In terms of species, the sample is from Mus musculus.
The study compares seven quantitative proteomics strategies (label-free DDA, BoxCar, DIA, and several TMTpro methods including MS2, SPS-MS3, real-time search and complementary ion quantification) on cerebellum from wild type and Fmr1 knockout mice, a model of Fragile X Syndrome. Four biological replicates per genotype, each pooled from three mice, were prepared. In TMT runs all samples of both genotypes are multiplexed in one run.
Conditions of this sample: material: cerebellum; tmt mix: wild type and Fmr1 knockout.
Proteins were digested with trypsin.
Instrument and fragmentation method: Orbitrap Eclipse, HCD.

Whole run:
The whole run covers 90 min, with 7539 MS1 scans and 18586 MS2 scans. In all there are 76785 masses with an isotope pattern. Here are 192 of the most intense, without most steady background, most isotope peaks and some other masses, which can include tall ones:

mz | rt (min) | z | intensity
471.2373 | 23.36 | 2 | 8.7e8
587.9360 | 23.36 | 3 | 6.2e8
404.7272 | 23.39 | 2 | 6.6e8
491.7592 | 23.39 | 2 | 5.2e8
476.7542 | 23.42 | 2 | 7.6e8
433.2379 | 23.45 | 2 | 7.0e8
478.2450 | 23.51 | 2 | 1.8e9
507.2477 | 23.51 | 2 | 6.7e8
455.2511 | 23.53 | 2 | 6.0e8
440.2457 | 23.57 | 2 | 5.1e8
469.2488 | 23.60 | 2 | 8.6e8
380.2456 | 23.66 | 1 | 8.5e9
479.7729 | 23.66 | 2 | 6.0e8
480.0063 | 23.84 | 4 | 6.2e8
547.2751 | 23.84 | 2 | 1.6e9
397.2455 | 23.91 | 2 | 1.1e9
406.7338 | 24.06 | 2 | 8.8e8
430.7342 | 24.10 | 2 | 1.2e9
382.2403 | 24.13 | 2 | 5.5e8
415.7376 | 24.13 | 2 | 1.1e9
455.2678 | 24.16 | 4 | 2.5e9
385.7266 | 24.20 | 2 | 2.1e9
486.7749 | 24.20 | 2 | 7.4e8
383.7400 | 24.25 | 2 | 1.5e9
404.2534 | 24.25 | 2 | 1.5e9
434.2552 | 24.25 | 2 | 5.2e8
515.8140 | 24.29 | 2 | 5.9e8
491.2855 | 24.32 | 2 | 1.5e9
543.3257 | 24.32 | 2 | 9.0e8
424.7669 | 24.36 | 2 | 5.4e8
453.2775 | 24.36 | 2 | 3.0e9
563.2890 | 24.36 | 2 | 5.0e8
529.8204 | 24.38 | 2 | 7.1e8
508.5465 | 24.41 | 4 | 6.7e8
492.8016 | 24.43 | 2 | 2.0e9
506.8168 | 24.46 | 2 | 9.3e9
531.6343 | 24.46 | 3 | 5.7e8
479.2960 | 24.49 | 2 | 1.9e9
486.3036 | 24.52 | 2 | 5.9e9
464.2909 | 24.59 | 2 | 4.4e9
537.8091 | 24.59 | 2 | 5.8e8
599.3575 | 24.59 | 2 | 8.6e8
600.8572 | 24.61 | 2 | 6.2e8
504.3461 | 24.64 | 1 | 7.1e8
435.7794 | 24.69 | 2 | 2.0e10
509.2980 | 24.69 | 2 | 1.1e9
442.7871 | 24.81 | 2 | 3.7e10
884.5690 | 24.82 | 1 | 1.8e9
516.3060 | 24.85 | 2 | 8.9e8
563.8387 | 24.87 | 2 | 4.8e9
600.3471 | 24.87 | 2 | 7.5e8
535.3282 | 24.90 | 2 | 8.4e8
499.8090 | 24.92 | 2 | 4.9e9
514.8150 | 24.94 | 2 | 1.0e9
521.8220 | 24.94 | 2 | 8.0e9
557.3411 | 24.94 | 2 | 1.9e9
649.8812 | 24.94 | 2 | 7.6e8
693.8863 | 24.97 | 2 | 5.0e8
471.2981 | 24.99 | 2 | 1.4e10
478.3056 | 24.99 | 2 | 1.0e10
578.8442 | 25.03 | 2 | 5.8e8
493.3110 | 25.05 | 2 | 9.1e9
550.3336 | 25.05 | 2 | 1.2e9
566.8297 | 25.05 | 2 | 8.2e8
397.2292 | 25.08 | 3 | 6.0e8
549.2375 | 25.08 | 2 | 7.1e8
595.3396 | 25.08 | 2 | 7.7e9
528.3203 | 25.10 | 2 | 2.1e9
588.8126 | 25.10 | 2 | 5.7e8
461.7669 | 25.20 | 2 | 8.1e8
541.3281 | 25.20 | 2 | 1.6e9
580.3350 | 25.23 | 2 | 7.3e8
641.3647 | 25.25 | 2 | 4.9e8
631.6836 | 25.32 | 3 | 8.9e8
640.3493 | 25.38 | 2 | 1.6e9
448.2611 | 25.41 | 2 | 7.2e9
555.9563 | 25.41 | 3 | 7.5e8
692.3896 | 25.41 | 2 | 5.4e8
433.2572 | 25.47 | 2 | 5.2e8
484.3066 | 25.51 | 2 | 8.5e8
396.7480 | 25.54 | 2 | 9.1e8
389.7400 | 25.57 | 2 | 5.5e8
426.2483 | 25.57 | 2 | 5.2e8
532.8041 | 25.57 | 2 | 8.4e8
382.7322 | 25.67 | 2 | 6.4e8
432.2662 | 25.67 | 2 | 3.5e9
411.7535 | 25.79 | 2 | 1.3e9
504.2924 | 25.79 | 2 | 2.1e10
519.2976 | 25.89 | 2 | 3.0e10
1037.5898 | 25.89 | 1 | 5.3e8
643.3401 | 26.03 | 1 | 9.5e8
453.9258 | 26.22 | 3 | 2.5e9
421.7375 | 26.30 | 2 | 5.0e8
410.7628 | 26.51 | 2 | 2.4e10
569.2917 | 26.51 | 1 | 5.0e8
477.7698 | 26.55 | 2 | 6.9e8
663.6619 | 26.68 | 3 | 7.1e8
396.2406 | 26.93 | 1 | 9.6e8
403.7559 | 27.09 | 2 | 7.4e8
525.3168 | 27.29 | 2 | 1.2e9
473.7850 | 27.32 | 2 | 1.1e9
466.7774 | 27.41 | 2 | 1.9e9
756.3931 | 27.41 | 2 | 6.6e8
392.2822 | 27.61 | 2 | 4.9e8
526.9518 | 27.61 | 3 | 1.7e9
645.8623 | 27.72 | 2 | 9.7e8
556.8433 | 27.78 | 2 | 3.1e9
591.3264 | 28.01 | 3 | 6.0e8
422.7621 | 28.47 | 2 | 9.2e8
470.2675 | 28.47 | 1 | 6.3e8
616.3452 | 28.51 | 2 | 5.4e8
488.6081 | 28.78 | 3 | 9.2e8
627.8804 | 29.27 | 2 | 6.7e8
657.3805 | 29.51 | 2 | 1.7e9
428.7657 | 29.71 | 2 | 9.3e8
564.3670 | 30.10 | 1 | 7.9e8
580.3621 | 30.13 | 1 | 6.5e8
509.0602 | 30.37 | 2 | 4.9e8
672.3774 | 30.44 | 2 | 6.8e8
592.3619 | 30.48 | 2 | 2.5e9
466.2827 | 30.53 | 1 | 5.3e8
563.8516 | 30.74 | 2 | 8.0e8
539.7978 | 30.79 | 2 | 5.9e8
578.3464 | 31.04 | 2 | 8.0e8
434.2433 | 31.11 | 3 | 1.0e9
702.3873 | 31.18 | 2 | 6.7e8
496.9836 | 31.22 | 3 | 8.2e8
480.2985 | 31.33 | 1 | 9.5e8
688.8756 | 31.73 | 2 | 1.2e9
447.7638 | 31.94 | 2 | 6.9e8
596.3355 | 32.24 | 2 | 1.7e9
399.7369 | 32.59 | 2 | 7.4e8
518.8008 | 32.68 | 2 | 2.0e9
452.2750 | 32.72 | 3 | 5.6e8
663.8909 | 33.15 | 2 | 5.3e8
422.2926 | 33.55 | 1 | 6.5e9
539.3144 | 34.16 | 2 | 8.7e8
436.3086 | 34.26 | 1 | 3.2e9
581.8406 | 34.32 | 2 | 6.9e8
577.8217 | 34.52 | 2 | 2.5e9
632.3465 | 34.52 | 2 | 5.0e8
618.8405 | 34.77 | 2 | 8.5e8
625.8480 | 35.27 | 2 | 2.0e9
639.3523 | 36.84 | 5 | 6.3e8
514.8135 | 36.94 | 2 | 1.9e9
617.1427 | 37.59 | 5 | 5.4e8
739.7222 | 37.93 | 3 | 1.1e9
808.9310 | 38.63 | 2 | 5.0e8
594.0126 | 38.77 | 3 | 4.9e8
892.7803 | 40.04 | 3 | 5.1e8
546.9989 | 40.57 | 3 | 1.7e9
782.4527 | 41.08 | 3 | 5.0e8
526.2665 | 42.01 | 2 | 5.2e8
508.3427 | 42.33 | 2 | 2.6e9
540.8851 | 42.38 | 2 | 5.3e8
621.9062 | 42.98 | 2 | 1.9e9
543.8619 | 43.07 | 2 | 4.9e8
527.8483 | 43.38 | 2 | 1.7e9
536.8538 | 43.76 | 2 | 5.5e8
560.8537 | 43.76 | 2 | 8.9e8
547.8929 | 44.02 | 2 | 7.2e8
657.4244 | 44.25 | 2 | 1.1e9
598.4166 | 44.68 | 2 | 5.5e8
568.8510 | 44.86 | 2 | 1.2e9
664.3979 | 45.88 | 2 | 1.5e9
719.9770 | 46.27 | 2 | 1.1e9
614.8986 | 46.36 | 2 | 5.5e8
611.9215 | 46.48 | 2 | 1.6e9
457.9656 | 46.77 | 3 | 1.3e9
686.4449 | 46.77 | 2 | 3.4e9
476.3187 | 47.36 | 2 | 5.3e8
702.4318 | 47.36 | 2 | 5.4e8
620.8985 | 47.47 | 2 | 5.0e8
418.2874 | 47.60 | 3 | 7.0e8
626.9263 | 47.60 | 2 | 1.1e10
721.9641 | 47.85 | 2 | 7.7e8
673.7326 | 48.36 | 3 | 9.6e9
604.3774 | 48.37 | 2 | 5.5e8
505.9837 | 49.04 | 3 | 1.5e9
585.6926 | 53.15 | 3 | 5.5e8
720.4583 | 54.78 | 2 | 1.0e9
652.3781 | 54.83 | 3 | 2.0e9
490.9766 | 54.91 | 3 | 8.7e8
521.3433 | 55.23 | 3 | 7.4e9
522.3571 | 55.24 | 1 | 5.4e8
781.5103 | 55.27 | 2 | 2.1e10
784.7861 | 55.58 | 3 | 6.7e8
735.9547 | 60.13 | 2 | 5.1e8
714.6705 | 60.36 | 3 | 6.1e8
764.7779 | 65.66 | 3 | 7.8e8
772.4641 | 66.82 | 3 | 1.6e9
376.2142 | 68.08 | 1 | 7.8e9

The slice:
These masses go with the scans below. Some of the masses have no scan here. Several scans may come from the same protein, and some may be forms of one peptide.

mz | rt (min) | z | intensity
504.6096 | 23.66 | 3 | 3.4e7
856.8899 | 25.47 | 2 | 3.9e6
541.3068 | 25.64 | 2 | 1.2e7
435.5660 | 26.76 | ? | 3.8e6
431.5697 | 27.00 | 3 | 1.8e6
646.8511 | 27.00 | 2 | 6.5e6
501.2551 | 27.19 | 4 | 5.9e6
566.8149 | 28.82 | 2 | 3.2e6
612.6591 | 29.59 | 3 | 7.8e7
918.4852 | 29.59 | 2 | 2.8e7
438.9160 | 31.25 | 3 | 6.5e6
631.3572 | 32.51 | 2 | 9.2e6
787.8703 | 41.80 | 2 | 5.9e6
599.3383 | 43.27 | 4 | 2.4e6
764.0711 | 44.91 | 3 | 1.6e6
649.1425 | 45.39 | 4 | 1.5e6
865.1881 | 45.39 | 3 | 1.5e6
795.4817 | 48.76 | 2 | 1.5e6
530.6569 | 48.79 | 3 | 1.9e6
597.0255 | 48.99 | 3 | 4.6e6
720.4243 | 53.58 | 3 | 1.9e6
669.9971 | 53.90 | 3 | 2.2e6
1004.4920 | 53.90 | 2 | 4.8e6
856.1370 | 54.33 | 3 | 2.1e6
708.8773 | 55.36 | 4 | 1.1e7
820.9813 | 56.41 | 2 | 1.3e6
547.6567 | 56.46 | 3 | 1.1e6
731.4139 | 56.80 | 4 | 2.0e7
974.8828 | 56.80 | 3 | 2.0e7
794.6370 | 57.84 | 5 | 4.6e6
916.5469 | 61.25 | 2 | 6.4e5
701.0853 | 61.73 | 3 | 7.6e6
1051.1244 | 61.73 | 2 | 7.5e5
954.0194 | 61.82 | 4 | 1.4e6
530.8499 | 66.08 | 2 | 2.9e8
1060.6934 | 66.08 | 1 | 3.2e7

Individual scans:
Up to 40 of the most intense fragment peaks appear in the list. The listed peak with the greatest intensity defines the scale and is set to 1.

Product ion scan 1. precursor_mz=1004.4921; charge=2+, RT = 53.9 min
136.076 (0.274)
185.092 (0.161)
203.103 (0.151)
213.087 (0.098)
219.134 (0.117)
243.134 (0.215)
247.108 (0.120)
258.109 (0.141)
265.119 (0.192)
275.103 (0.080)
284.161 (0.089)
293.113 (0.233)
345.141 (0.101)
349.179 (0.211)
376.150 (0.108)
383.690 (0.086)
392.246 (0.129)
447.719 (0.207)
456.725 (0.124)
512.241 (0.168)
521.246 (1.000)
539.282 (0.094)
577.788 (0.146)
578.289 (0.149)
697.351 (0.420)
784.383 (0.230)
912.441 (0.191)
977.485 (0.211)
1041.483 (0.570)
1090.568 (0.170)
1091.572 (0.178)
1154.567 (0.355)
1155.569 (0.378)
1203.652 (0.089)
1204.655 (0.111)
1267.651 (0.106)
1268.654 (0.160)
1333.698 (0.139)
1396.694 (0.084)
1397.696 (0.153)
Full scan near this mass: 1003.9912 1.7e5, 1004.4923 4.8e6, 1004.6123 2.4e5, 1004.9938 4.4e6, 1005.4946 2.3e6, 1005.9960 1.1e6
Proposed peptides:
  (tmtpro)-SM(ox)GTSQELLEYETTV	almost certain, 99%
Source protein: XK-related protein 7 (Xkr7, Q5GH64)
Ions assigned:
m/z 136.076: Y immonium
m/z 219.134: y2
m/z 345.141: int. SQE
m/z 392.246: b1
m/z 539.282: b2
m/z 578.289: b3-H2O
m/z 697.351: b4
m/z 784.383: b5
m/z 912.441: b6
m/z 977.485: b7-CH4SO
m/z 1041.483: b7
m/z 1090.568: b8-CH4SO
m/z 1091.572: b8-CH4SO iso1
m/z 1154.567: b8
m/z 1155.569: b8 iso1
m/z 1203.652: b9-CH4SO
m/z 1204.655: b9-CH4SO iso1
m/z 1267.651: b9
m/z 1268.654: b9 iso1
m/z 1396.694: b10

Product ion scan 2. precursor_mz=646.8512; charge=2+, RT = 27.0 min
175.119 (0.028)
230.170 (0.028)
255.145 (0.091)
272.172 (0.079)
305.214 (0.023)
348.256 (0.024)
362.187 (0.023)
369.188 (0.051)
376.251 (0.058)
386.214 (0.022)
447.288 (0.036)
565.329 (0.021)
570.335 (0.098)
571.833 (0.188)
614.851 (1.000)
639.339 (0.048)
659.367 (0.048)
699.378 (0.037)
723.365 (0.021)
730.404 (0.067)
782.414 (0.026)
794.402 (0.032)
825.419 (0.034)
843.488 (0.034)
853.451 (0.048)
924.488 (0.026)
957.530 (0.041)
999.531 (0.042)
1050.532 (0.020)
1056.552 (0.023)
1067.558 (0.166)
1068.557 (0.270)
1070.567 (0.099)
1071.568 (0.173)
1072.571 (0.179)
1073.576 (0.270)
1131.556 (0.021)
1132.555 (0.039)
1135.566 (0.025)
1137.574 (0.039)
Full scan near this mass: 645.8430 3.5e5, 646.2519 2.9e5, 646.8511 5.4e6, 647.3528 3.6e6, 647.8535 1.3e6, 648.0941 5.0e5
Proposed peptides:
  (tmtpro)-AAM(ox)EAINPR	almost certain, 99%
Source protein: Elongator complex protein 1 (Elp1, Q7TT37)
Ions assigned:
m/z 175.119: y1
m/z 255.145: y2-NH3
m/z 272.172: y2
m/z 305.214: cleaved tag
m/z 348.256: a1
m/z 369.188: y3-NH3
m/z 376.251: b1
m/z 386.214: y3
m/z 447.288: b2
m/z 570.335: y5
m/z 614.851: prec-CH4SO^2+
m/z 659.367: b4-CH4SO
m/z 699.378: y6
m/z 723.365: b4
m/z 730.404: b5-CH4SO
m/z 782.414: y7-CH4SO
m/z 794.402: b5
m/z 843.488: b6-CH4SO
m/z 853.451: y8-CH4SO
m/z 957.530: b7-CH4SO

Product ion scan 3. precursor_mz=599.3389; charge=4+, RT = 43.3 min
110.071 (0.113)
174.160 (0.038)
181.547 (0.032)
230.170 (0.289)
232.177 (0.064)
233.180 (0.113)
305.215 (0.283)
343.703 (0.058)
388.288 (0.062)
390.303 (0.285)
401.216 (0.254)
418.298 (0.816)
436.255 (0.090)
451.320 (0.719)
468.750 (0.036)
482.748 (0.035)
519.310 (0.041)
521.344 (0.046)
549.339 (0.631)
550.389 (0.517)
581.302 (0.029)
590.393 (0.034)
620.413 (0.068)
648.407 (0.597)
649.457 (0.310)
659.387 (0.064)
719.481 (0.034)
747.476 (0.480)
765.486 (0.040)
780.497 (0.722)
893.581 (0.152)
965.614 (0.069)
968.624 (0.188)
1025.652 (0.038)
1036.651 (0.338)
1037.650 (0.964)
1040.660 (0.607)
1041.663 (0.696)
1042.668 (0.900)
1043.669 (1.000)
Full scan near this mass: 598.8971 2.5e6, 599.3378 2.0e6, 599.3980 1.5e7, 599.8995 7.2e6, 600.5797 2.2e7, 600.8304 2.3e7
Proposed peptides:
  (tmtpro)-MLHDYIGDK(tmtpro)DFK(tmtpro)	almost certain, 99%
Source protein: Puromycin-sensitive aminopeptidase (Npepps, Q11011)
Ions assigned:
m/z 110.071: H immonium
m/z 305.215: cleaved tag
m/z 343.703: b3^2+
m/z 401.216: b4^2+
m/z 436.255: b1
m/z 451.320: y1
m/z 482.748: b5^2+
m/z 521.344: a2
m/z 549.339: b2
m/z 659.387: y6^2+

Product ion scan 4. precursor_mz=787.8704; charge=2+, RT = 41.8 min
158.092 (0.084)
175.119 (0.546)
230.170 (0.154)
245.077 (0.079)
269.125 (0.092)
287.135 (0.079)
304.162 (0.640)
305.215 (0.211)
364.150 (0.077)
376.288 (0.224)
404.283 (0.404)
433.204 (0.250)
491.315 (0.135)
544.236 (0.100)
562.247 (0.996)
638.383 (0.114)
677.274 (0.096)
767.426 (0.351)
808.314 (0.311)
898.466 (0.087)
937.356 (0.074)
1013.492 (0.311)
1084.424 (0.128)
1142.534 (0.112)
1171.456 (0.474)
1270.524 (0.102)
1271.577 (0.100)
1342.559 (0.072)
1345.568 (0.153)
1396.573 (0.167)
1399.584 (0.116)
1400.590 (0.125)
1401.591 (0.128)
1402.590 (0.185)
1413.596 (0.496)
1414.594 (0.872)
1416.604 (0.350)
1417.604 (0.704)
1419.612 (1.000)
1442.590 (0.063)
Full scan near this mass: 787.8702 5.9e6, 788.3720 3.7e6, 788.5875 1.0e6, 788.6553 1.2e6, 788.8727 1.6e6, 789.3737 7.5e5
Proposed peptides:
  (tmtpro)-VSFEMDEEER	almost certain, 99%
Source protein: MICOS complex subunit Mic25 (Chchd6, Q91VN4)
Ions assigned:
m/z 158.092: y1-NH3
m/z 175.119: y1
m/z 245.077: int. DE
m/z 287.135: y2-NH3
m/z 304.162: y2
m/z 305.215: cleaved tag
m/z 364.150: int. SFE
m/z 376.288: a1
m/z 404.283: b1
m/z 433.204: y3
m/z 491.315: b2
m/z 544.236: y4-H2O
m/z 562.247: y4
m/z 638.383: b3
m/z 677.274: y5
m/z 767.426: b4
m/z 808.314: y6
m/z 898.466: b5
m/z 937.356: y7
m/z 1013.492: b6
m/z 1084.424: y8
m/z 1142.534: b7
m/z 1171.456: y9
m/z 1271.577: b8

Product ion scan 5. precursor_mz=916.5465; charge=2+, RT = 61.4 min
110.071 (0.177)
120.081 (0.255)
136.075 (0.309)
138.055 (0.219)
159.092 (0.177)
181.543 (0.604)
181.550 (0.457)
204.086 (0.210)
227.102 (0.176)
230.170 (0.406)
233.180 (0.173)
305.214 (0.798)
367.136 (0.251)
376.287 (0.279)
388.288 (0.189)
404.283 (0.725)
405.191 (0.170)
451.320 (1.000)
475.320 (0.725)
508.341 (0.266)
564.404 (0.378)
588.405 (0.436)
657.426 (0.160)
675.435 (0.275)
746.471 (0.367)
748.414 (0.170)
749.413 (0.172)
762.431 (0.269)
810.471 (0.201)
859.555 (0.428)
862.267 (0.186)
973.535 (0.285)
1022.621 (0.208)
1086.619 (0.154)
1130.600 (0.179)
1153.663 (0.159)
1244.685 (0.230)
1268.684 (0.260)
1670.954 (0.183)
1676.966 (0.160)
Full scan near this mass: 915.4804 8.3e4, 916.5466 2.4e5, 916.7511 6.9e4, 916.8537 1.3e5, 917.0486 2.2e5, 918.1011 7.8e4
Proposed peptides:
  (tmtpro)-VAISAIYMDLK(tmtpro)	almost certain, 99%
Source protein: Exopolyphosphatase PRUNE1 (Prune1, Q8BIW1)
Ions assigned:
m/z 136.075: Y immonium
m/z 305.214: cleaved tag
m/z 376.287: a1
m/z 404.283: b1
m/z 451.320: y1
m/z 475.320: b2
m/z 564.404: y2
m/z 588.405: b3
m/z 657.426: b4-H2O
m/z 675.435: b4
m/z 746.471: b5
m/z 810.471: y4
m/z 859.555: b6
m/z 973.535: y5
m/z 1022.621: b7
m/z 1086.619: y6
m/z 1153.663: b8
m/z 1244.685: y8
m/z 1268.684: b9

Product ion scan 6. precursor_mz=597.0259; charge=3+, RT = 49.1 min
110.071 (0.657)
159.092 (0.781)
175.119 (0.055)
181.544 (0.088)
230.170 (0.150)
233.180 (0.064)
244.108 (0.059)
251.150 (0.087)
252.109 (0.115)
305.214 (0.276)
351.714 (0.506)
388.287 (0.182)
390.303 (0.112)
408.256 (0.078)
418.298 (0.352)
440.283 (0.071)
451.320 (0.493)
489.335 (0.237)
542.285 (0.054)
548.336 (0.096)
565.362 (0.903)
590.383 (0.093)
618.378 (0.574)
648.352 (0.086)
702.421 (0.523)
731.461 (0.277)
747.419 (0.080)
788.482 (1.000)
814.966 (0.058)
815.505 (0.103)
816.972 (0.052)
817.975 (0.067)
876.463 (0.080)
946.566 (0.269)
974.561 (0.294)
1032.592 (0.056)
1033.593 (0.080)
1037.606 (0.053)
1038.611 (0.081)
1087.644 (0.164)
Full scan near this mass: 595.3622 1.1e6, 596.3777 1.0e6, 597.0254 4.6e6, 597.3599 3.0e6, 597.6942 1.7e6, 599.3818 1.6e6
Proposed peptides:
  (tmtpro)-LAELGWLHNK(tmtpro)	almost certain, 99%
Source protein: Gamma-tubulin complex component 3 (Tubgcp3, P58854)
Ions assigned:
m/z 110.071: H immonium
m/z 159.092: W immonium
m/z 244.108: int. GW
m/z 251.150: int. LH
m/z 252.109: int. HN
m/z 305.214: cleaved tag
m/z 351.714: y3^2+
m/z 390.303: a1
m/z 408.256: y4^2+
m/z 418.298: b1
m/z 451.320: y1
m/z 489.335: b2
m/z 548.336: y2-NH3
m/z 565.362: y2
m/z 590.383: a3
m/z 618.378: b3
m/z 702.421: y3
m/z 731.461: b4
m/z 788.482: b5
m/z 815.505: y4
m/z 946.566: a6
m/z 974.561: b6
m/z 1087.644: b7

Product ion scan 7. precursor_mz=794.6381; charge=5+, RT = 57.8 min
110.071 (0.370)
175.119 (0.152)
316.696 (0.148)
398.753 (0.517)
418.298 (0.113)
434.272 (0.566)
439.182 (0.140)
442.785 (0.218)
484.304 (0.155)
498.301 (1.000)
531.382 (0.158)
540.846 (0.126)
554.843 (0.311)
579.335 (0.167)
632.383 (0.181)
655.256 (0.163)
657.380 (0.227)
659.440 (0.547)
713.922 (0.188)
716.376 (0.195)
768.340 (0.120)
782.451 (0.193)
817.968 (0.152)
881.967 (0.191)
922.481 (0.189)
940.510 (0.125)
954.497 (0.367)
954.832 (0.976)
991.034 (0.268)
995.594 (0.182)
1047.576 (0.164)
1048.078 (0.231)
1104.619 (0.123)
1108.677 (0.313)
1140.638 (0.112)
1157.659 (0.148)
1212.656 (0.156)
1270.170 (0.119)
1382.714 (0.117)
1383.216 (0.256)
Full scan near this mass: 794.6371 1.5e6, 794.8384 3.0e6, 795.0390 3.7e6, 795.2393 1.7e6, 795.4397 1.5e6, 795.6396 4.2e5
Proposed peptides:
  (tmtpro)-LIQHAQIPPEDSEIITNMAHLGVPIVTDSTLRR	almost certain, 99%
Source protein: Syntaxin-binding protein 1 (Stxbp1, O08599)
Ions assigned:
m/z 110.071: H immonium
m/z 175.119: y1
m/z 316.696: y5^2+
m/z 398.753: b4^2+
m/z 418.298: b1
m/z 434.272: b5^2+
m/z 439.182: int. PPED
m/z 498.301: b6^2+
m/z 531.382: b2
m/z 554.843: b7^2+
m/z 579.335: y10^2+
m/z 632.383: y5
m/z 655.256: int. PPEDSE
m/z 657.380: y12^2+
m/z 659.440: b3
m/z 713.922: y13^2+
m/z 782.451: y14^2+
m/z 817.968: y15^2+
m/z 881.967: b13^2+
m/z 940.510: y17^2+
m/z 954.497: y26^3+
m/z 954.832: y26^3+ iso1
m/z 991.034: y18^2+
m/z 995.594: b6
m/z 1047.576: y19^2+
m/z 1048.078: y19^2+ iso1
m/z 1108.677: b7
m/z 1140.638: y10-NH3
m/z 1157.659: y10
m/z 1382.714: y25^2+
m/z 1383.216: y25^2+ iso1

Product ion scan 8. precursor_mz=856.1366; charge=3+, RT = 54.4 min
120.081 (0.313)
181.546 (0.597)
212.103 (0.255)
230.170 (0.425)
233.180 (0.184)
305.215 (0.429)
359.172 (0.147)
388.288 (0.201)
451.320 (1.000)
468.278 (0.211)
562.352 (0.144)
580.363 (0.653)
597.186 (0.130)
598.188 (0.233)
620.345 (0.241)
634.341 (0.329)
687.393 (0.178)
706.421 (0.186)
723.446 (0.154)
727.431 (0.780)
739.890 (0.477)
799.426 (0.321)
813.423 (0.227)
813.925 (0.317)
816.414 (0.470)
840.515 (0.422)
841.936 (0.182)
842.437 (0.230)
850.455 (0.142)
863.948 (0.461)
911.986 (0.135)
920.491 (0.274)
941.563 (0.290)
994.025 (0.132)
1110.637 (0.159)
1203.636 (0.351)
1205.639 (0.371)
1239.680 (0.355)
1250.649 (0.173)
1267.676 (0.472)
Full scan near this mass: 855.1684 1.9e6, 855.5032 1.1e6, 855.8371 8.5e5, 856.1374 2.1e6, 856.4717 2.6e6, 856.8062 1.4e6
Proposed peptides:
  (tmtpro)-YVRPGGGFEPNFTLFEK(tmtpro)	almost certain, 99%
Source protein: Glutathione peroxidase 1 (Gpx1, P11352)
Ions assigned:
m/z 120.081: F immonium
m/z 212.103: int. PN
m/z 305.215: cleaved tag
m/z 359.172: int. PNF
m/z 451.320: y1
m/z 468.278: b1
m/z 562.352: y2-H2O
m/z 580.363: y2
m/z 634.341: b9^2+
m/z 706.421: b3-NH3
m/z 723.446: b3
m/z 727.431: y3
m/z 739.890: b11^2+
m/z 813.423: b12^2+
m/z 813.925: b12^2+ iso1
m/z 840.515: y4
m/z 850.455: prec-NH3^3+
m/z 863.948: b13^2+
m/z 920.491: b14^2+
m/z 941.563: y5
m/z 994.025: b15^2+
m/z 1239.680: a9
m/z 1250.649: b9-NH3
m/z 1267.676: b9

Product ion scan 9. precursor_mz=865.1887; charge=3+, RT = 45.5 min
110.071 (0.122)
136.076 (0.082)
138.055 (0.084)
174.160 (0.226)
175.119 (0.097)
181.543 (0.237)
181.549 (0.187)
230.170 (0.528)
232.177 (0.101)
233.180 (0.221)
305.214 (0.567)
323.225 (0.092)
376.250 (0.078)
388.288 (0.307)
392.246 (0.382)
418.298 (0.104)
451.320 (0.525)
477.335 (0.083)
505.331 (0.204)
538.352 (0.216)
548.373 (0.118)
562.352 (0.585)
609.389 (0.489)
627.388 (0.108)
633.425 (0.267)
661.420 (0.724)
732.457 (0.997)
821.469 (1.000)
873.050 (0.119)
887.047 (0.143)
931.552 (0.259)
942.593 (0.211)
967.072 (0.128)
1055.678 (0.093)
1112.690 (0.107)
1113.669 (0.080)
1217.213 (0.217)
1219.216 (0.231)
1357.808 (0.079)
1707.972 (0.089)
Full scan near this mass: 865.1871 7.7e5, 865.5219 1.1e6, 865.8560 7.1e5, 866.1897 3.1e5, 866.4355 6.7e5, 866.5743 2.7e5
Proposed peptides:
  (tmtpro)-SLGVAPLLGNNK(tmtpro)PDASK(tmtpro)	almost certain, 99%
Source protein: Transport and Golgi organization protein 1 homolog (Mia3, Q8BI84)
Ions assigned:
m/z 305.214: cleaved tag
m/z 392.246: b1
m/z 451.320: y1
m/z 477.335: a2
m/z 505.331: b2
m/z 538.352: y2
m/z 562.352: b3
m/z 609.389: y3
m/z 627.388: y6^2+
m/z 633.425: a4
m/z 661.420: b4
m/z 732.457: b5
m/z 821.469: y5
m/z 887.047: b12^2+
m/z 931.552: y12^2+
m/z 942.593: b7
m/z 967.072: y13^2+
m/z 1055.678: b8
m/z 1112.690: b9

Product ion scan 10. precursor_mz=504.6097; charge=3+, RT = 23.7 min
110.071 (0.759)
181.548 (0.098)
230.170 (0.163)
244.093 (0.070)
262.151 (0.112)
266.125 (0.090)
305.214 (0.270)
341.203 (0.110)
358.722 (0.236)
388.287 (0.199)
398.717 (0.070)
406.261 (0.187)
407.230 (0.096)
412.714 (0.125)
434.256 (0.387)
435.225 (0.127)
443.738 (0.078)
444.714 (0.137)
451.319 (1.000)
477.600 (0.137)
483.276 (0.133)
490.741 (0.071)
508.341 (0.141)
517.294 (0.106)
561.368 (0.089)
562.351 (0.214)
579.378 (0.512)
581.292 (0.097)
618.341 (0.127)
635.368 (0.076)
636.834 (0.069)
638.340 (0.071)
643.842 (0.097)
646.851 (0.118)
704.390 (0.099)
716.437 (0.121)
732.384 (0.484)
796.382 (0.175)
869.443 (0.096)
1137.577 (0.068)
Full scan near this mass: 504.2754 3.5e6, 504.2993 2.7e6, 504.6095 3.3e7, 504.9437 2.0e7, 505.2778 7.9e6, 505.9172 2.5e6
Proposed peptides:
  (tmtpro)-EM(ox)TNHQK(tmtpro)	almost certain, 99%
Source protein: Kinesin-1 heavy chain (Kif5b, Q61768)
Ions assigned:
m/z 110.071: H immonium
m/z 266.125: int. HQ
m/z 305.214: cleaved tag
m/z 358.722: y3^2+
m/z 406.261: a1
m/z 407.230: y4-NH3^2+
m/z 434.256: b1
m/z 451.319: y1
m/z 483.276: prec-CH4SO^3+
m/z 517.294: b2-CH4SO
m/z 561.368: y2-H2O
m/z 562.351: y2-NH3
m/z 579.378: y2
m/z 581.292: b2
m/z 618.341: b3-CH4SO
m/z 716.437: y3
m/z 732.384: b4-CH4SO
m/z 796.382: b4
m/z 869.443: b5-CH4SO

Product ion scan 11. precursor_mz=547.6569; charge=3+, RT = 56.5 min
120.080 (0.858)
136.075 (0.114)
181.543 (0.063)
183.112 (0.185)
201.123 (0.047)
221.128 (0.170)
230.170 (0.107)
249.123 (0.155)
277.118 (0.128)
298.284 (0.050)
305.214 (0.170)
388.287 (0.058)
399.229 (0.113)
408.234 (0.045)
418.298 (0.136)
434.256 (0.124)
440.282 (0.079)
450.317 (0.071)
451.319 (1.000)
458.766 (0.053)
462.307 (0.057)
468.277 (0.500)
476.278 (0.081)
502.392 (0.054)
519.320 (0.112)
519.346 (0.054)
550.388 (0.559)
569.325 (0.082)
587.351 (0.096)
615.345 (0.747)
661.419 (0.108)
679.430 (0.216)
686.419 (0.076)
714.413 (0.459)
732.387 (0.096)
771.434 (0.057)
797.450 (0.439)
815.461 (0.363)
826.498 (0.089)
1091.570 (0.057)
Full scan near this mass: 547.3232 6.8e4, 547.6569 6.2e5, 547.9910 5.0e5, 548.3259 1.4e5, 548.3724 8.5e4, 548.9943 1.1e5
Proposed peptides:
  (tmtpro)-YFVTFEVK(tmtpro)	almost certain, 99%
Source protein: NADH dehydrogenase [ubiquinone] 1 alpha subcomplex assembly factor 4 (Ndufaf4, Q9D1H6)
Ions assigned:
m/z 120.080: F immonium
m/z 136.075: Y immonium
m/z 183.112: int. VT-H2O
m/z 201.123: int. VT
m/z 221.128: int. TF-CO
m/z 249.123: int. TF
m/z 277.118: int. FE
m/z 305.214: cleaved tag
m/z 440.282: a1
m/z 451.319: y1
m/z 468.277: b1
m/z 550.388: y2
m/z 587.351: y7^2+
m/z 615.345: b2
m/z 661.419: y3-H2O
m/z 679.430: y3
m/z 686.419: a3
m/z 714.413: b3
m/z 797.450: b4-H2O
m/z 815.461: b4
m/z 826.498: y4
m/z 1091.570: b6

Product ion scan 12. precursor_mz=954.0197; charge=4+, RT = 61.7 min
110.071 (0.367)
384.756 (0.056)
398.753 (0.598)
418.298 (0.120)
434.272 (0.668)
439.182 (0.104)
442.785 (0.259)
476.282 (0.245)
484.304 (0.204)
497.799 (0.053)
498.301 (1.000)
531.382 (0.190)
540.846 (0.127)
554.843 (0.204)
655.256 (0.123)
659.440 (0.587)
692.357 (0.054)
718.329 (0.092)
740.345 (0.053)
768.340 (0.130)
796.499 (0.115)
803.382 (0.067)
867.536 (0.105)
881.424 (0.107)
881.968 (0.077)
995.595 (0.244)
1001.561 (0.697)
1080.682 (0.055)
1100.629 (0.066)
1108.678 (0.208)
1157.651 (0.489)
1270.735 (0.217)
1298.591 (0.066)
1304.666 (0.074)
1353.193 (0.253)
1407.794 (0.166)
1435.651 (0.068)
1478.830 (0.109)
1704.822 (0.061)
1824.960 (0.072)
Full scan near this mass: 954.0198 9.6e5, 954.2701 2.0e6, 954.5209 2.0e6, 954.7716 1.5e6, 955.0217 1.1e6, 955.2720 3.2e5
Against scan 7, the neutral mass is about 156.10 Da lighter. Recurring here: scan 7's b3, b4^2+, b5^2+, b6, b6^2+, b7, b7^2+ and b13^2+. Moved by the same mass, divided by the ion's charge: that scan's y5 to 476.282 (y4 here), y10 to 1001.561 (y9 here), y25^2+ to 1304.666 (y24^2+ here).
Proposed peptides:
  (tmtpro)-LIQHAQIPPEDSEIITNMAHLGVPIVTDSTLR	almost certain, 99%
Source protein: Syntaxin-binding protein 1 (Stxbp1, O08599)
Ions assigned:
m/z 110.071: H immonium
m/z 398.753: b4^2+
m/z 418.298: b1
m/z 434.272: b5^2+
m/z 439.182: int. PPED
m/z 476.282: y4
m/z 498.301: b6^2+
m/z 531.382: b2
m/z 554.843: b7^2+
m/z 655.256: int. PPEDSE
m/z 659.440: b3
m/z 692.357: y6
m/z 796.499: b4
m/z 867.536: b5
m/z 881.968: b13^2+
m/z 995.595: b6
m/z 1001.561: y9
m/z 1080.682: a7
m/z 1100.629: y10
m/z 1108.678: b7
m/z 1157.651: y11
m/z 1270.735: y12
m/z 1304.666: y24^2+
m/z 1353.193: y25^2+
m/z 1407.794: y13
m/z 1478.830: y14
m/z 1824.960: y17

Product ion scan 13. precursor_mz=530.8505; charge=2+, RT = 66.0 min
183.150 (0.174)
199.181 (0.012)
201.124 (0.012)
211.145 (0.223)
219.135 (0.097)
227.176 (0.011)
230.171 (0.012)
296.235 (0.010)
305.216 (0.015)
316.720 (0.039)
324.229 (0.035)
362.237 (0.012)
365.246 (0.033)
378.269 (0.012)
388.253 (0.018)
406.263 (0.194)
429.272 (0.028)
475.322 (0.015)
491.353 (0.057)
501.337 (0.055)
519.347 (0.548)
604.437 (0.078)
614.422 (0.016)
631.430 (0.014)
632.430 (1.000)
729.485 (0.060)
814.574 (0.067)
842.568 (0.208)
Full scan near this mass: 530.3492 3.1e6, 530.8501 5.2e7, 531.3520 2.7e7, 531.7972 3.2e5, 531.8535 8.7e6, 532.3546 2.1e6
Proposed peptides:
  (tmtpro)-TLIPVTI	highly likely, 95%
Source protein: CDC like kinase 4 (Clk4, F2Z3V2)
Ions assigned:
m/z 183.150: int. IP-CO
m/z 199.181: int. LI-CO
m/z 201.124: int. VT
m/z 211.145: int. IP
m/z 227.176: int. LI
m/z 305.216: cleaved tag
m/z 324.229: int. LIP
m/z 378.269: a1
m/z 406.263: b1
m/z 429.272: y4
m/z 491.353: a2
m/z 501.337: b2-H2O
m/z 519.347: b2
m/z 604.437: a3
m/z 614.422: b3-H2O
m/z 632.430: b3
m/z 729.485: b4

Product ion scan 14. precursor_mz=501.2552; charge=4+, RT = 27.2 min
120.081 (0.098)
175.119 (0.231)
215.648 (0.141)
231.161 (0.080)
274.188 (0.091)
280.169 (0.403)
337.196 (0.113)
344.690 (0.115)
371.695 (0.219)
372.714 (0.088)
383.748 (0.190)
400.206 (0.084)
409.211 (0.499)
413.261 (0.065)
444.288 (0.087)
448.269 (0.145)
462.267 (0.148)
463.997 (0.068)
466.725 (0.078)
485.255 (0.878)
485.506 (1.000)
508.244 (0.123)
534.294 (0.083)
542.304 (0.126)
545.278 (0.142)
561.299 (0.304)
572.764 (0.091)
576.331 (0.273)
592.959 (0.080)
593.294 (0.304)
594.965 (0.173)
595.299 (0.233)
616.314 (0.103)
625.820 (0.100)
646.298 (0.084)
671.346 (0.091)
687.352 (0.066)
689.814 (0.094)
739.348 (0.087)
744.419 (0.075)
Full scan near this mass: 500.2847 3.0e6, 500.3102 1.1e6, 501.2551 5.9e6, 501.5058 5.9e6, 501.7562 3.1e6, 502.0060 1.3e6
Proposed peptides:
  (tmtpro)-RVSFEM(ox)DEEERVR	almost certain, 99%
Source protein: MICOS complex subunit Mic25 (Chchd6, Q91VN4)
Ions assigned:
m/z 120.081: F immonium
m/z 175.119: y1
m/z 215.648: y3^2+
m/z 231.161: b1^2+
m/z 274.188: y2
m/z 280.169: y4^2+
m/z 344.690: y5^2+
m/z 400.206: y6-H2O^2+
m/z 409.211: y6^2+
m/z 413.261: y3-NH3
m/z 462.267: b5^2+
m/z 466.725: y7^2+
m/z 485.255: prec-CH4SO^4+
m/z 485.506: prec-CH4SO^4+ iso1
m/z 542.304: y4-NH3
m/z 593.294: b7^2+
m/z 671.346: y5-NH3

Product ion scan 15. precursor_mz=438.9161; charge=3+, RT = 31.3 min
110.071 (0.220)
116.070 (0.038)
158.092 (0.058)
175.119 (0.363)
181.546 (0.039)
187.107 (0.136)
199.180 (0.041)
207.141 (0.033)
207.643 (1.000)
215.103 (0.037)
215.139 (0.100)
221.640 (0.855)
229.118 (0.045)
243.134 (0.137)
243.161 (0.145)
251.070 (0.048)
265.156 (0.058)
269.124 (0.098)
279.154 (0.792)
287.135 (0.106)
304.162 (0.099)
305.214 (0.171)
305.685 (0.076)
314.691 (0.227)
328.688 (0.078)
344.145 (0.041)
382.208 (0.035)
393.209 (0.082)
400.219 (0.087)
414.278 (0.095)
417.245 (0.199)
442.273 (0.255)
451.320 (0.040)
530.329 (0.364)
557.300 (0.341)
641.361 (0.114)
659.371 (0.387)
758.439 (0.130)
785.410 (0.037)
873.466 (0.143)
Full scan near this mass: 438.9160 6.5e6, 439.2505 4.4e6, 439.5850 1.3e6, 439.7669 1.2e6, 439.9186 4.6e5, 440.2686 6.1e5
Proposed peptides:
  (tmtpro)-HDVELLER	almost certain, 99%
Source protein: Aspartate beta-hydroxylase domain-containing protein 2 (Asphd2, Q80VP9)
Ions assigned:
m/z 110.071: H immonium
m/z 158.092: y1-NH3
m/z 175.119: y1
m/z 187.107: int. DV-CO
m/z 215.103: int. DV
m/z 215.139: int. EL-CO
m/z 221.640: b1^2+
m/z 229.118: int. VE
m/z 243.134: int. EL
m/z 279.154: b2^2+
m/z 287.135: y2-NH3
m/z 304.162: y2
m/z 305.214: cleaved tag
m/z 328.688: b3^2+
m/z 344.145: int. DVE
m/z 393.209: b4^2+
m/z 400.219: y3-NH3
m/z 414.278: a1
m/z 417.245: y3
m/z 442.273: b1
m/z 530.329: y4
m/z 557.300: b2
m/z 641.361: y5-H2O
m/z 659.371: y5
m/z 758.439: y6
m/z 785.410: b4
m/z 873.466: y7

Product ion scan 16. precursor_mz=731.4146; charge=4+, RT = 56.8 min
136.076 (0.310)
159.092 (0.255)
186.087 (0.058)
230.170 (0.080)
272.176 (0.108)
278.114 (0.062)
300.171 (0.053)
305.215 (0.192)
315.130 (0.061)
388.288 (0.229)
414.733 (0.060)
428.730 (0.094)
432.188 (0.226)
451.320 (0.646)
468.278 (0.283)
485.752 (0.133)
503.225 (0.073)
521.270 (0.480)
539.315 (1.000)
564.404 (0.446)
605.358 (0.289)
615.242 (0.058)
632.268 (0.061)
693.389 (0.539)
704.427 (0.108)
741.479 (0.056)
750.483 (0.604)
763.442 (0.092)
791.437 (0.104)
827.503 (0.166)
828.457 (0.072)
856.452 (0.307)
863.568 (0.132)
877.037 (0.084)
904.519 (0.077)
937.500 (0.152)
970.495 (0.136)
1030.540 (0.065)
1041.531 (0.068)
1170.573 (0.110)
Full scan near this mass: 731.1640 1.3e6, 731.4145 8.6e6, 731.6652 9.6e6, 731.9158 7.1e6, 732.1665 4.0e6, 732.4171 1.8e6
Proposed peptides:
  (tmtpro)-YAPGYNAEVGDK(tmtpro)WIWLK(tmtpro)	almost certain, 99%
Source protein: NADH dehydrogenase [ubiquinone] 1 alpha subcomplex subunit 10, mitochondrial (Ndufa10, Q99LC3)
Ions assigned:
m/z 136.076: Y immonium
m/z 159.092: W immonium
m/z 186.087: int. NA
m/z 272.176: int. WI-CO
m/z 278.114: int. YN
m/z 300.171: int. WI
m/z 305.215: cleaved tag
m/z 315.130: int. NAE
m/z 432.188: int. PGYN
m/z 451.320: y1
m/z 468.278: b1
m/z 503.225: int. PGYNA
m/z 539.315: b2
m/z 564.404: y2
m/z 605.358: int. GDK(tmtpro)
m/z 632.268: int. PGYNAE
m/z 693.389: b4
m/z 704.427: int. VGDK(tmtpro)
m/z 741.479: y6^2+
m/z 750.483: y3
m/z 791.437: int. GDK(tmtpro)W
m/z 827.503: y8^2+
m/z 828.457: a5
m/z 856.452: b5
m/z 863.568: y4
m/z 877.037: y9^2+
m/z 937.500: b12^2+
m/z 970.495: b6
m/z 1030.540: b13^2+
m/z 1041.531: b7
m/z 1170.573: b8

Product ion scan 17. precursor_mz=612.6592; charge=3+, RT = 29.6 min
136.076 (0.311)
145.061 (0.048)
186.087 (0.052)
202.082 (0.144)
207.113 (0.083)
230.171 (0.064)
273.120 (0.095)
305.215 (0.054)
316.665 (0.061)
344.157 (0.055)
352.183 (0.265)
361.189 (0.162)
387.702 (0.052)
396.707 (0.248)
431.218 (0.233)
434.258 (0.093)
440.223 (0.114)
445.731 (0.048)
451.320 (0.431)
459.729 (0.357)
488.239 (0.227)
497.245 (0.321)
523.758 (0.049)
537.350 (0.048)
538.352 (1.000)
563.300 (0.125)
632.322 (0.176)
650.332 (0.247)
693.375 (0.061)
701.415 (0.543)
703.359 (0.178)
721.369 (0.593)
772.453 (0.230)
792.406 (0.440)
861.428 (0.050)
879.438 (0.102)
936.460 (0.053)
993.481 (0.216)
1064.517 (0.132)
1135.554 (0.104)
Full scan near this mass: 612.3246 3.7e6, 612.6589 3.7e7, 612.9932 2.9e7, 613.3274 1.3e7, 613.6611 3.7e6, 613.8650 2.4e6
Proposed peptides:
  (tmtpro)-EESAASGGAAYSK(tmtpro)	almost certain, 99%
Source protein: Thyroid hormone receptor-associated protein 3 (Thrap3, Q569Z6)
Ions assigned:
m/z 136.076: Y immonium
m/z 145.061: int. SG
m/z 186.087: int. GGA
m/z 202.082: int. SGG
m/z 273.120: int. ASGG
m/z 305.215: cleaved tag
m/z 434.258: b1
m/z 451.320: y1
m/z 538.352: y2
m/z 563.300: b2
m/z 632.322: b3-H2O
m/z 650.332: b3
m/z 693.375: a4
m/z 701.415: y3
m/z 703.359: b4-H2O
m/z 721.369: b4
m/z 772.453: y4
m/z 792.406: b5
m/z 861.428: b6-H2O
m/z 879.438: b6
m/z 936.460: b7
m/z 993.481: b8
m/z 1064.517: b9
m/z 1135.554: b10

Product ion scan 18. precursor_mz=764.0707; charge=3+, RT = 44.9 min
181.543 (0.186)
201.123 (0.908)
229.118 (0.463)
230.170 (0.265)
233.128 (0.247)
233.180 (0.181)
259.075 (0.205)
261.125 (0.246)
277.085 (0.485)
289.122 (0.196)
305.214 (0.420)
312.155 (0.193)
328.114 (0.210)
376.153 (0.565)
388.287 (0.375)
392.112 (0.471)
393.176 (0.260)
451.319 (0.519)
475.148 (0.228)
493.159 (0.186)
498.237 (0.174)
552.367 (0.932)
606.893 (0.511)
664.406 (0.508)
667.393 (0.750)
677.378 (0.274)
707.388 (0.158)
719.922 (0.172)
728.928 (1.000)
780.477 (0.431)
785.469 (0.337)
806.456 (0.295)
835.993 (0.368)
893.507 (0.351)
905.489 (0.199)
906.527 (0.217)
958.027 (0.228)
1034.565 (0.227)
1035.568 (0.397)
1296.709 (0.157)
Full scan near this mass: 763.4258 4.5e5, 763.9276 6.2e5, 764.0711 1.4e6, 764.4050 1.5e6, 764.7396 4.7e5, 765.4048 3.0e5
Proposed peptides:
  DIM(ox)EDTIEDK(tmtpro)LDTK(tmtpro)	almost certain, 99%
Source protein: Syntaxin-binding protein 1 (Stxbp1, O08599)
Ions assigned:
m/z 201.123: a2
m/z 229.118: b2
m/z 259.075: int. M(ox)E-H2O
m/z 261.125: int. IM(ox)
m/z 277.085: int. M(ox)E
m/z 305.214: cleaved tag
m/z 312.155: b3-CH4SO
m/z 376.153: b3
m/z 392.112: int. M(ox)ED
m/z 451.319: y1
m/z 493.159: int. M(ox)EDT
m/z 552.367: y2
m/z 606.893: y5^2+
m/z 664.406: y6^2+
m/z 667.393: y3
m/z 677.378: int. EDK(tmtpro)
m/z 719.922: y7-H2O^2+
m/z 728.928: y7^2+
m/z 780.477: y4
m/z 785.469: y8^2+
m/z 835.993: y9^2+
m/z 893.507: y10^2+
m/z 958.027: y11^2+

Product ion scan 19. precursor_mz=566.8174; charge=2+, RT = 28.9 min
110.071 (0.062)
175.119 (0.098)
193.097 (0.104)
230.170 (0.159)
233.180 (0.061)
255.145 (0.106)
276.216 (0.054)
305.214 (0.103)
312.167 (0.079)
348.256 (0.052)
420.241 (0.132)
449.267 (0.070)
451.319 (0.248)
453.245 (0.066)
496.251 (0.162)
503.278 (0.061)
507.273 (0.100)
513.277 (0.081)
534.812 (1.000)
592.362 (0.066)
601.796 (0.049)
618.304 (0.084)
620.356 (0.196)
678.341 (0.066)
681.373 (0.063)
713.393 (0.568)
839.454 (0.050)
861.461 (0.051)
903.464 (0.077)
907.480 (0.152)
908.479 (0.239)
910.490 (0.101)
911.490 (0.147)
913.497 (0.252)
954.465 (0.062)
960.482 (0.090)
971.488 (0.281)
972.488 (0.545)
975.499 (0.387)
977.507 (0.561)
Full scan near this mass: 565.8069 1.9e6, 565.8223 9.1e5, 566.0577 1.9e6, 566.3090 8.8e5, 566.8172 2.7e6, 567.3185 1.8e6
Proposed peptides:
  (tmtpro)-DSLPSGPR	almost certain, 99%
Source protein: Transport and Golgi organization protein 1 homolog (Mia3, Q8BI84)
Ions assigned:
m/z 175.119: y1
m/z 255.145: y2-NH3
m/z 305.214: cleaved tag
m/z 312.167: y3-NH3
m/z 420.241: b1
m/z 496.251: y5-NH3
m/z 507.273: b2
m/z 513.277: y5
m/z 592.362: a3
m/z 620.356: b3
m/z 713.393: y7
m/z 861.461: b6

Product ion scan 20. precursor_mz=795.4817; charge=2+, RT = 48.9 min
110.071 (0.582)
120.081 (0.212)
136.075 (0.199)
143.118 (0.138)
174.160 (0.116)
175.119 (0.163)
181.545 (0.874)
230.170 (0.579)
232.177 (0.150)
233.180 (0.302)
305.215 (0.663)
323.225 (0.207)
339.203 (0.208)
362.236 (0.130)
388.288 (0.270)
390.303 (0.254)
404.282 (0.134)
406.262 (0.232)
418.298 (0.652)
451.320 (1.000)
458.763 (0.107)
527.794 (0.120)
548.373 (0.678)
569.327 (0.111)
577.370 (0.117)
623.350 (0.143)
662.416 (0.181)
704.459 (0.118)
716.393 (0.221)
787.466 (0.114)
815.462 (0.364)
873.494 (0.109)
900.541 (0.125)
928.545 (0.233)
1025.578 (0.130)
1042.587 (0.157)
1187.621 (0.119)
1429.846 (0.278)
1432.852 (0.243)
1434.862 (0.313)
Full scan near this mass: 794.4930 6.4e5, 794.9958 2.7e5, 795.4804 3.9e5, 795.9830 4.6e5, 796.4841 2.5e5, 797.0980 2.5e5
Proposed peptides:
  (tmtpro)-TYFVINPK(tmtpro)	almost certain, 99%
Source protein: Adenylate cyclase type 2 (Adcy2, Q80TL1)
Ions assigned:
m/z 120.081: F immonium
m/z 136.075: Y immonium
m/z 305.215: cleaved tag
m/z 406.262: b1
m/z 451.320: y1
m/z 548.373: y2
m/z 569.327: b2
m/z 662.416: y3
m/z 716.393: b3
m/z 787.466: a4
m/z 815.462: b4
m/z 928.545: b5
m/z 1042.587: b6

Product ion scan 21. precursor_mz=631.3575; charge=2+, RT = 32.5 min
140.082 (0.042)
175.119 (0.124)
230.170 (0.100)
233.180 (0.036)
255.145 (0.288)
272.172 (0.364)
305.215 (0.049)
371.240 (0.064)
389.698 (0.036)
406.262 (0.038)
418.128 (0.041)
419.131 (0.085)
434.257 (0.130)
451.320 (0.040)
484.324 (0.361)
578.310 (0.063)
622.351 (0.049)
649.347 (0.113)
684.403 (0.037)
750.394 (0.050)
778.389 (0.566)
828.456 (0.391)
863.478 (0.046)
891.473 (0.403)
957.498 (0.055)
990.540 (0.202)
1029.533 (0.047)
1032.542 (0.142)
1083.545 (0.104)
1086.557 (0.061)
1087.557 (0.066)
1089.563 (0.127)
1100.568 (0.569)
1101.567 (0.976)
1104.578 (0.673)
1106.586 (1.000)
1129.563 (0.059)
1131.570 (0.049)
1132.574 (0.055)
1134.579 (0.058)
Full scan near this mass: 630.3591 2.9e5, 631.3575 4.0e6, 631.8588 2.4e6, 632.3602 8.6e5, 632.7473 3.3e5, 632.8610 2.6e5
Proposed peptides:
  (tmtpro)-EGSAELVPR	almost certain, 99%
Source protein: XK-related protein 7 (Xkr7, Q5GH64)
Ions assigned:
m/z 175.119: y1
m/z 255.145: y2-NH3
m/z 272.172: y2
m/z 305.215: cleaved tag
m/z 371.240: y3
m/z 406.262: a1
m/z 434.257: b1
m/z 484.324: y4
m/z 578.310: b3
m/z 622.351: prec-H2O^2+
m/z 649.347: b4
m/z 684.403: y6
m/z 750.394: a5
m/z 778.389: b5
m/z 828.456: y8
m/z 863.478: a6
m/z 891.473: b6
m/z 990.540: b7

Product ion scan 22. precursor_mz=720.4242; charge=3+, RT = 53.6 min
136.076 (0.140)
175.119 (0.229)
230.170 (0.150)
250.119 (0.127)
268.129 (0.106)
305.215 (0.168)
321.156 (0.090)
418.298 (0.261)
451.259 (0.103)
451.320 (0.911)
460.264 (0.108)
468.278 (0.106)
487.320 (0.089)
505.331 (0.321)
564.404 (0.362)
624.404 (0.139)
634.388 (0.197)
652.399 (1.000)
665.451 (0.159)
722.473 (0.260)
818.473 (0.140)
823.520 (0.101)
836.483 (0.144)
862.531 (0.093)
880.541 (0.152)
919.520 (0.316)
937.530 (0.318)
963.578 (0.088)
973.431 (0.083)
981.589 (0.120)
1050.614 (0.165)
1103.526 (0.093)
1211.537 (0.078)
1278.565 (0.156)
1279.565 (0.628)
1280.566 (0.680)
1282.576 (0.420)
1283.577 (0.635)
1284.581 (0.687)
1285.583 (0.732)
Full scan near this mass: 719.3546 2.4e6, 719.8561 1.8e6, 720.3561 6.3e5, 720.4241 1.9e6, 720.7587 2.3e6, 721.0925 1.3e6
Proposed peptides:
  (tmtpro)-LSFPSTLQTGTGTLK(tmtpro)	almost certain, 99%
Source protein: Puromycin-sensitive aminopeptidase (Npepps, Q11011)
Ions assigned:
m/z 305.215: cleaved tag
m/z 418.298: b1
m/z 451.320: y1
m/z 487.320: b2-H2O
m/z 505.331: b2
m/z 564.404: y2
m/z 624.404: a3
m/z 634.388: b3-H2O
m/z 652.399: b3
m/z 665.451: y3
m/z 722.473: y4
m/z 818.473: b5-H2O
m/z 823.520: y5
m/z 836.483: b5
m/z 862.531: y6-H2O
m/z 880.541: y6
m/z 919.520: b6-H2O
m/z 937.530: b6
m/z 963.578: y7-H2O
m/z 981.589: y7
m/z 1050.614: b7

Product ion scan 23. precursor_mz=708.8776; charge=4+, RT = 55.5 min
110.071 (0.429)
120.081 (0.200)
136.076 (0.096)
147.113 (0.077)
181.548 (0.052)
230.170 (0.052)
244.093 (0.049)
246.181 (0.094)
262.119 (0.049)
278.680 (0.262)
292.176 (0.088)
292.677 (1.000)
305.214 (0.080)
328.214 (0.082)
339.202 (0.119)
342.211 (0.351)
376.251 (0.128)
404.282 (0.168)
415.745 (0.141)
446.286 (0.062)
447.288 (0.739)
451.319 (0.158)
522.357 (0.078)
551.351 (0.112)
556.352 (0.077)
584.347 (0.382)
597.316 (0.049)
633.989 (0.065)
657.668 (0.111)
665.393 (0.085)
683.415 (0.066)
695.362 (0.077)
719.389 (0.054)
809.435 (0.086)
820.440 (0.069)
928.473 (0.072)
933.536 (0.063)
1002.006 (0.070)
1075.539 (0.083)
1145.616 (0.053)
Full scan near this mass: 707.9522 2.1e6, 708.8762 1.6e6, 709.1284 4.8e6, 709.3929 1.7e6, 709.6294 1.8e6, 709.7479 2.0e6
Proposed peptides:
  (tmtpro)-AAHVFFTDSCPDALFNELVK(tmtpro)	highly likely, 90%
Source protein: Syntaxin-binding protein 1 (Stxbp1, O08599)
Ions assigned:
m/z 110.071: H immonium
m/z 120.081: F immonium
m/z 244.093: int. NE
m/z 262.119: int. FN
m/z 292.677: b3^2+
m/z 305.214: cleaved tag
m/z 342.211: b4^2+
m/z 376.251: b1
m/z 415.745: b5^2+
m/z 447.288: b2
m/z 451.319: y1
m/z 556.352: a3
m/z 584.347: b3
m/z 597.316: b8^2+
m/z 683.415: b4
m/z 820.440: y12^2+
m/z 928.473: y14^2+
m/z 1002.006: y15^2+
m/z 1075.539: y16^2+

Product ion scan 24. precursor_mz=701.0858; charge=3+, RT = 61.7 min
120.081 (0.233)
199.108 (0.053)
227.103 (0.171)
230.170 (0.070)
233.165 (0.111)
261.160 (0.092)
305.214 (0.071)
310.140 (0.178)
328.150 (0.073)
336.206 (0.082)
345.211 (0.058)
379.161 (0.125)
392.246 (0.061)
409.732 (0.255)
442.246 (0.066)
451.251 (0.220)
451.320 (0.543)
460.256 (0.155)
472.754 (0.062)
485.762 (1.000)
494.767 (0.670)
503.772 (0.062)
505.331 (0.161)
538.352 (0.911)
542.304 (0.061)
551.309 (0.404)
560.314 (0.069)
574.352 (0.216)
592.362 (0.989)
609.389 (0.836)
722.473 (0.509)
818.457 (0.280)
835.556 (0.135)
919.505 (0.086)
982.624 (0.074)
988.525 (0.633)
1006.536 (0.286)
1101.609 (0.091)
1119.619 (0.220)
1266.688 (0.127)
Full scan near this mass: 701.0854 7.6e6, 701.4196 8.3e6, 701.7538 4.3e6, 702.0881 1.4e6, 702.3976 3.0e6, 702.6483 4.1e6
Proposed peptides:
  (tmtpro)-SLSPETSLFIIASK(tmtpro)	almost certain, 99%
Source protein: Glucose-6-phosphate isomerase (Gpi, P06745)
Ions assigned:
m/z 120.081: F immonium
m/z 199.108: int. PE-CO
m/z 227.103: int. PE
m/z 233.165: int. LF-CO
m/z 261.160: int. LF
m/z 305.214: cleaved tag
m/z 310.140: int. PET-H2O
m/z 328.150: int. PET
m/z 392.246: b1
m/z 451.320: y1
m/z 505.331: b2
m/z 538.352: y2
m/z 574.352: b3-H2O
m/z 592.362: b3
m/z 609.389: y3
m/z 722.473: y4
m/z 818.457: b5
m/z 835.556: y5
m/z 919.505: b6
m/z 982.624: y6
m/z 988.525: b7-H2O
m/z 1006.536: b7
m/z 1101.609: b8-H2O
m/z 1119.619: b8
m/z 1266.688: b9

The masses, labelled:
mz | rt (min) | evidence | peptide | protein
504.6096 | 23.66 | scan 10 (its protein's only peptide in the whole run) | (tmtpro)-EM(ox)TNHQK(tmtpro) | Kif5b (rests on one peptide)
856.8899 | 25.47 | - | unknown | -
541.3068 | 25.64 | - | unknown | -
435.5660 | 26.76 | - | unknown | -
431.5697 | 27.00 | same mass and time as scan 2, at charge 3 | (tmtpro)-AAM(ox)EAINPR | Elp1
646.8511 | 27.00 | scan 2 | (tmtpro)-AAM(ox)EAINPR | Elp1
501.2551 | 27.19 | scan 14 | (tmtpro)-RVSFEM(ox)DEEERVR | Chchd6
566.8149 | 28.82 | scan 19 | (tmtpro)-DSLPSGPR | Mia3
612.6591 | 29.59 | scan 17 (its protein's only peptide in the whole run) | (tmtpro)-EESAASGGAAYSK(tmtpro) | Thrap3 (rests on one peptide)
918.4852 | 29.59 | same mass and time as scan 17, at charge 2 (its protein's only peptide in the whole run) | (tmtpro)-EESAASGGAAYSK(tmtpro) | Thrap3 (rests on one peptide)
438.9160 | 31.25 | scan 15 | (tmtpro)-HDVELLER | Asphd2
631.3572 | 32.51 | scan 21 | (tmtpro)-EGSAELVPR | Xkr7
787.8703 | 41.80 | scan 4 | (tmtpro)-VSFEMDEEER | Chchd6
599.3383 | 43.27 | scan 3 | (tmtpro)-MLHDYIGDK(tmtpro)DFK(tmtpro) | Npepps
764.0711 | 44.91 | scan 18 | DIM(ox)EDTIEDK(tmtpro)LDTK(tmtpro) | Stxbp1
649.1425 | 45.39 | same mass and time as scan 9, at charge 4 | (tmtpro)-SLGVAPLLGNNK(tmtpro)PDASK(tmtpro) | Mia3
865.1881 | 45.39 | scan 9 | (tmtpro)-SLGVAPLLGNNK(tmtpro)PDASK(tmtpro) | Mia3
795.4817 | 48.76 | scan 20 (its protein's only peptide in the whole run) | (tmtpro)-TYFVINPK(tmtpro) | Adcy2 (rests on one peptide)
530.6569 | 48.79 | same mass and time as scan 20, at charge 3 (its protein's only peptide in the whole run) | (tmtpro)-TYFVINPK(tmtpro) | Adcy2 (rests on one peptide)
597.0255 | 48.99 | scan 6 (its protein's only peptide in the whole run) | (tmtpro)-LAELGWLHNK(tmtpro) | Tubgcp3 (rests on one peptide)
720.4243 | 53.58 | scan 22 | (tmtpro)-LSFPSTLQTGTGTLK(tmtpro) | Npepps
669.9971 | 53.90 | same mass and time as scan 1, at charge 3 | (tmtpro)-SM(ox)GTSQELLEYETTV | Xkr7
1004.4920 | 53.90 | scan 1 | (tmtpro)-SM(ox)GTSQELLEYETTV | Xkr7
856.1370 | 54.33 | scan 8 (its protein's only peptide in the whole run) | (tmtpro)-YVRPGGGFEPNFTLFEK(tmtpro) | Gpx1 (rests on one peptide)
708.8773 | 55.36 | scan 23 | (tmtpro)-AAHVFFTDSCPDALFNELVK(tmtpro) | Stxbp1
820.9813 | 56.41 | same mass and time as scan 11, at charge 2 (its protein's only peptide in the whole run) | (tmtpro)-YFVTFEVK(tmtpro) | Ndufaf4 (rests on one peptide)
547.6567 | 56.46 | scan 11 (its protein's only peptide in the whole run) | (tmtpro)-YFVTFEVK(tmtpro) | Ndufaf4 (rests on one peptide)
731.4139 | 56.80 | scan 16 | (tmtpro)-YAPGYNAEVGDK(tmtpro)WIWLK(tmtpro) | Ndufa10
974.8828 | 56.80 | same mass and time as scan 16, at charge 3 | (tmtpro)-YAPGYNAEVGDK(tmtpro)WIWLK(tmtpro) | Ndufa10
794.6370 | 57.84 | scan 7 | (tmtpro)-LIQHAQIPPEDSEIITNMAHLGVPIVTDSTLRR | Stxbp1
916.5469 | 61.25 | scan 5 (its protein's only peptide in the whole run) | (tmtpro)-VAISAIYMDLK(tmtpro) | Prune1 (rests on one peptide)
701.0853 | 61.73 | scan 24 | (tmtpro)-SLSPETSLFIIASK(tmtpro) | Gpi
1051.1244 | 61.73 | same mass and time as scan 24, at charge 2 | (tmtpro)-SLSPETSLFIIASK(tmtpro) | Gpi
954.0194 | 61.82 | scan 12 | (tmtpro)-LIQHAQIPPEDSEIITNMAHLGVPIVTDSTLR | Stxbp1
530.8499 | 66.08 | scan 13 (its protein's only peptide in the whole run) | (tmtpro)-TLIPVTI | Clk4 (rests on one peptide)
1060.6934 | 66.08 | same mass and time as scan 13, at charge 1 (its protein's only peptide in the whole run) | (tmtpro)-TLIPVTI | Clk4 (rests on one peptide)

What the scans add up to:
- Scans 1 and 21: 2 peptides of XK-related protein 7 (Xkr7, Q5GH64). These scans cover residues 152-160 and 566-580 of its 580 residues.
- Scans 3 and 22: 2 peptides of Puromycin-sensitive aminopeptidase (Npepps, Q11011). These scans cover residues 132-146 and 448-459 of its 920 residues.
- Scans 4 and 14: 2 peptides of MICOS complex subunit Mic25 (Chchd6, Q91VN4). These scans cover residues 11-23 of its 273 residues.
- Scans 7, 12, 18 and 23: 4 peptides of Syntaxin-binding protein 1 (Stxbp1, O08599). These scans cover residues 101-120, 426-458 and 484-497 of its 594 residues.
- Scans 9 and 19: 2 peptides of Transport and Golgi organization protein 1 homolog (Mia3, Q8BI84). These scans cover residues 559-575 and 1901-1908 of its 1930 residues.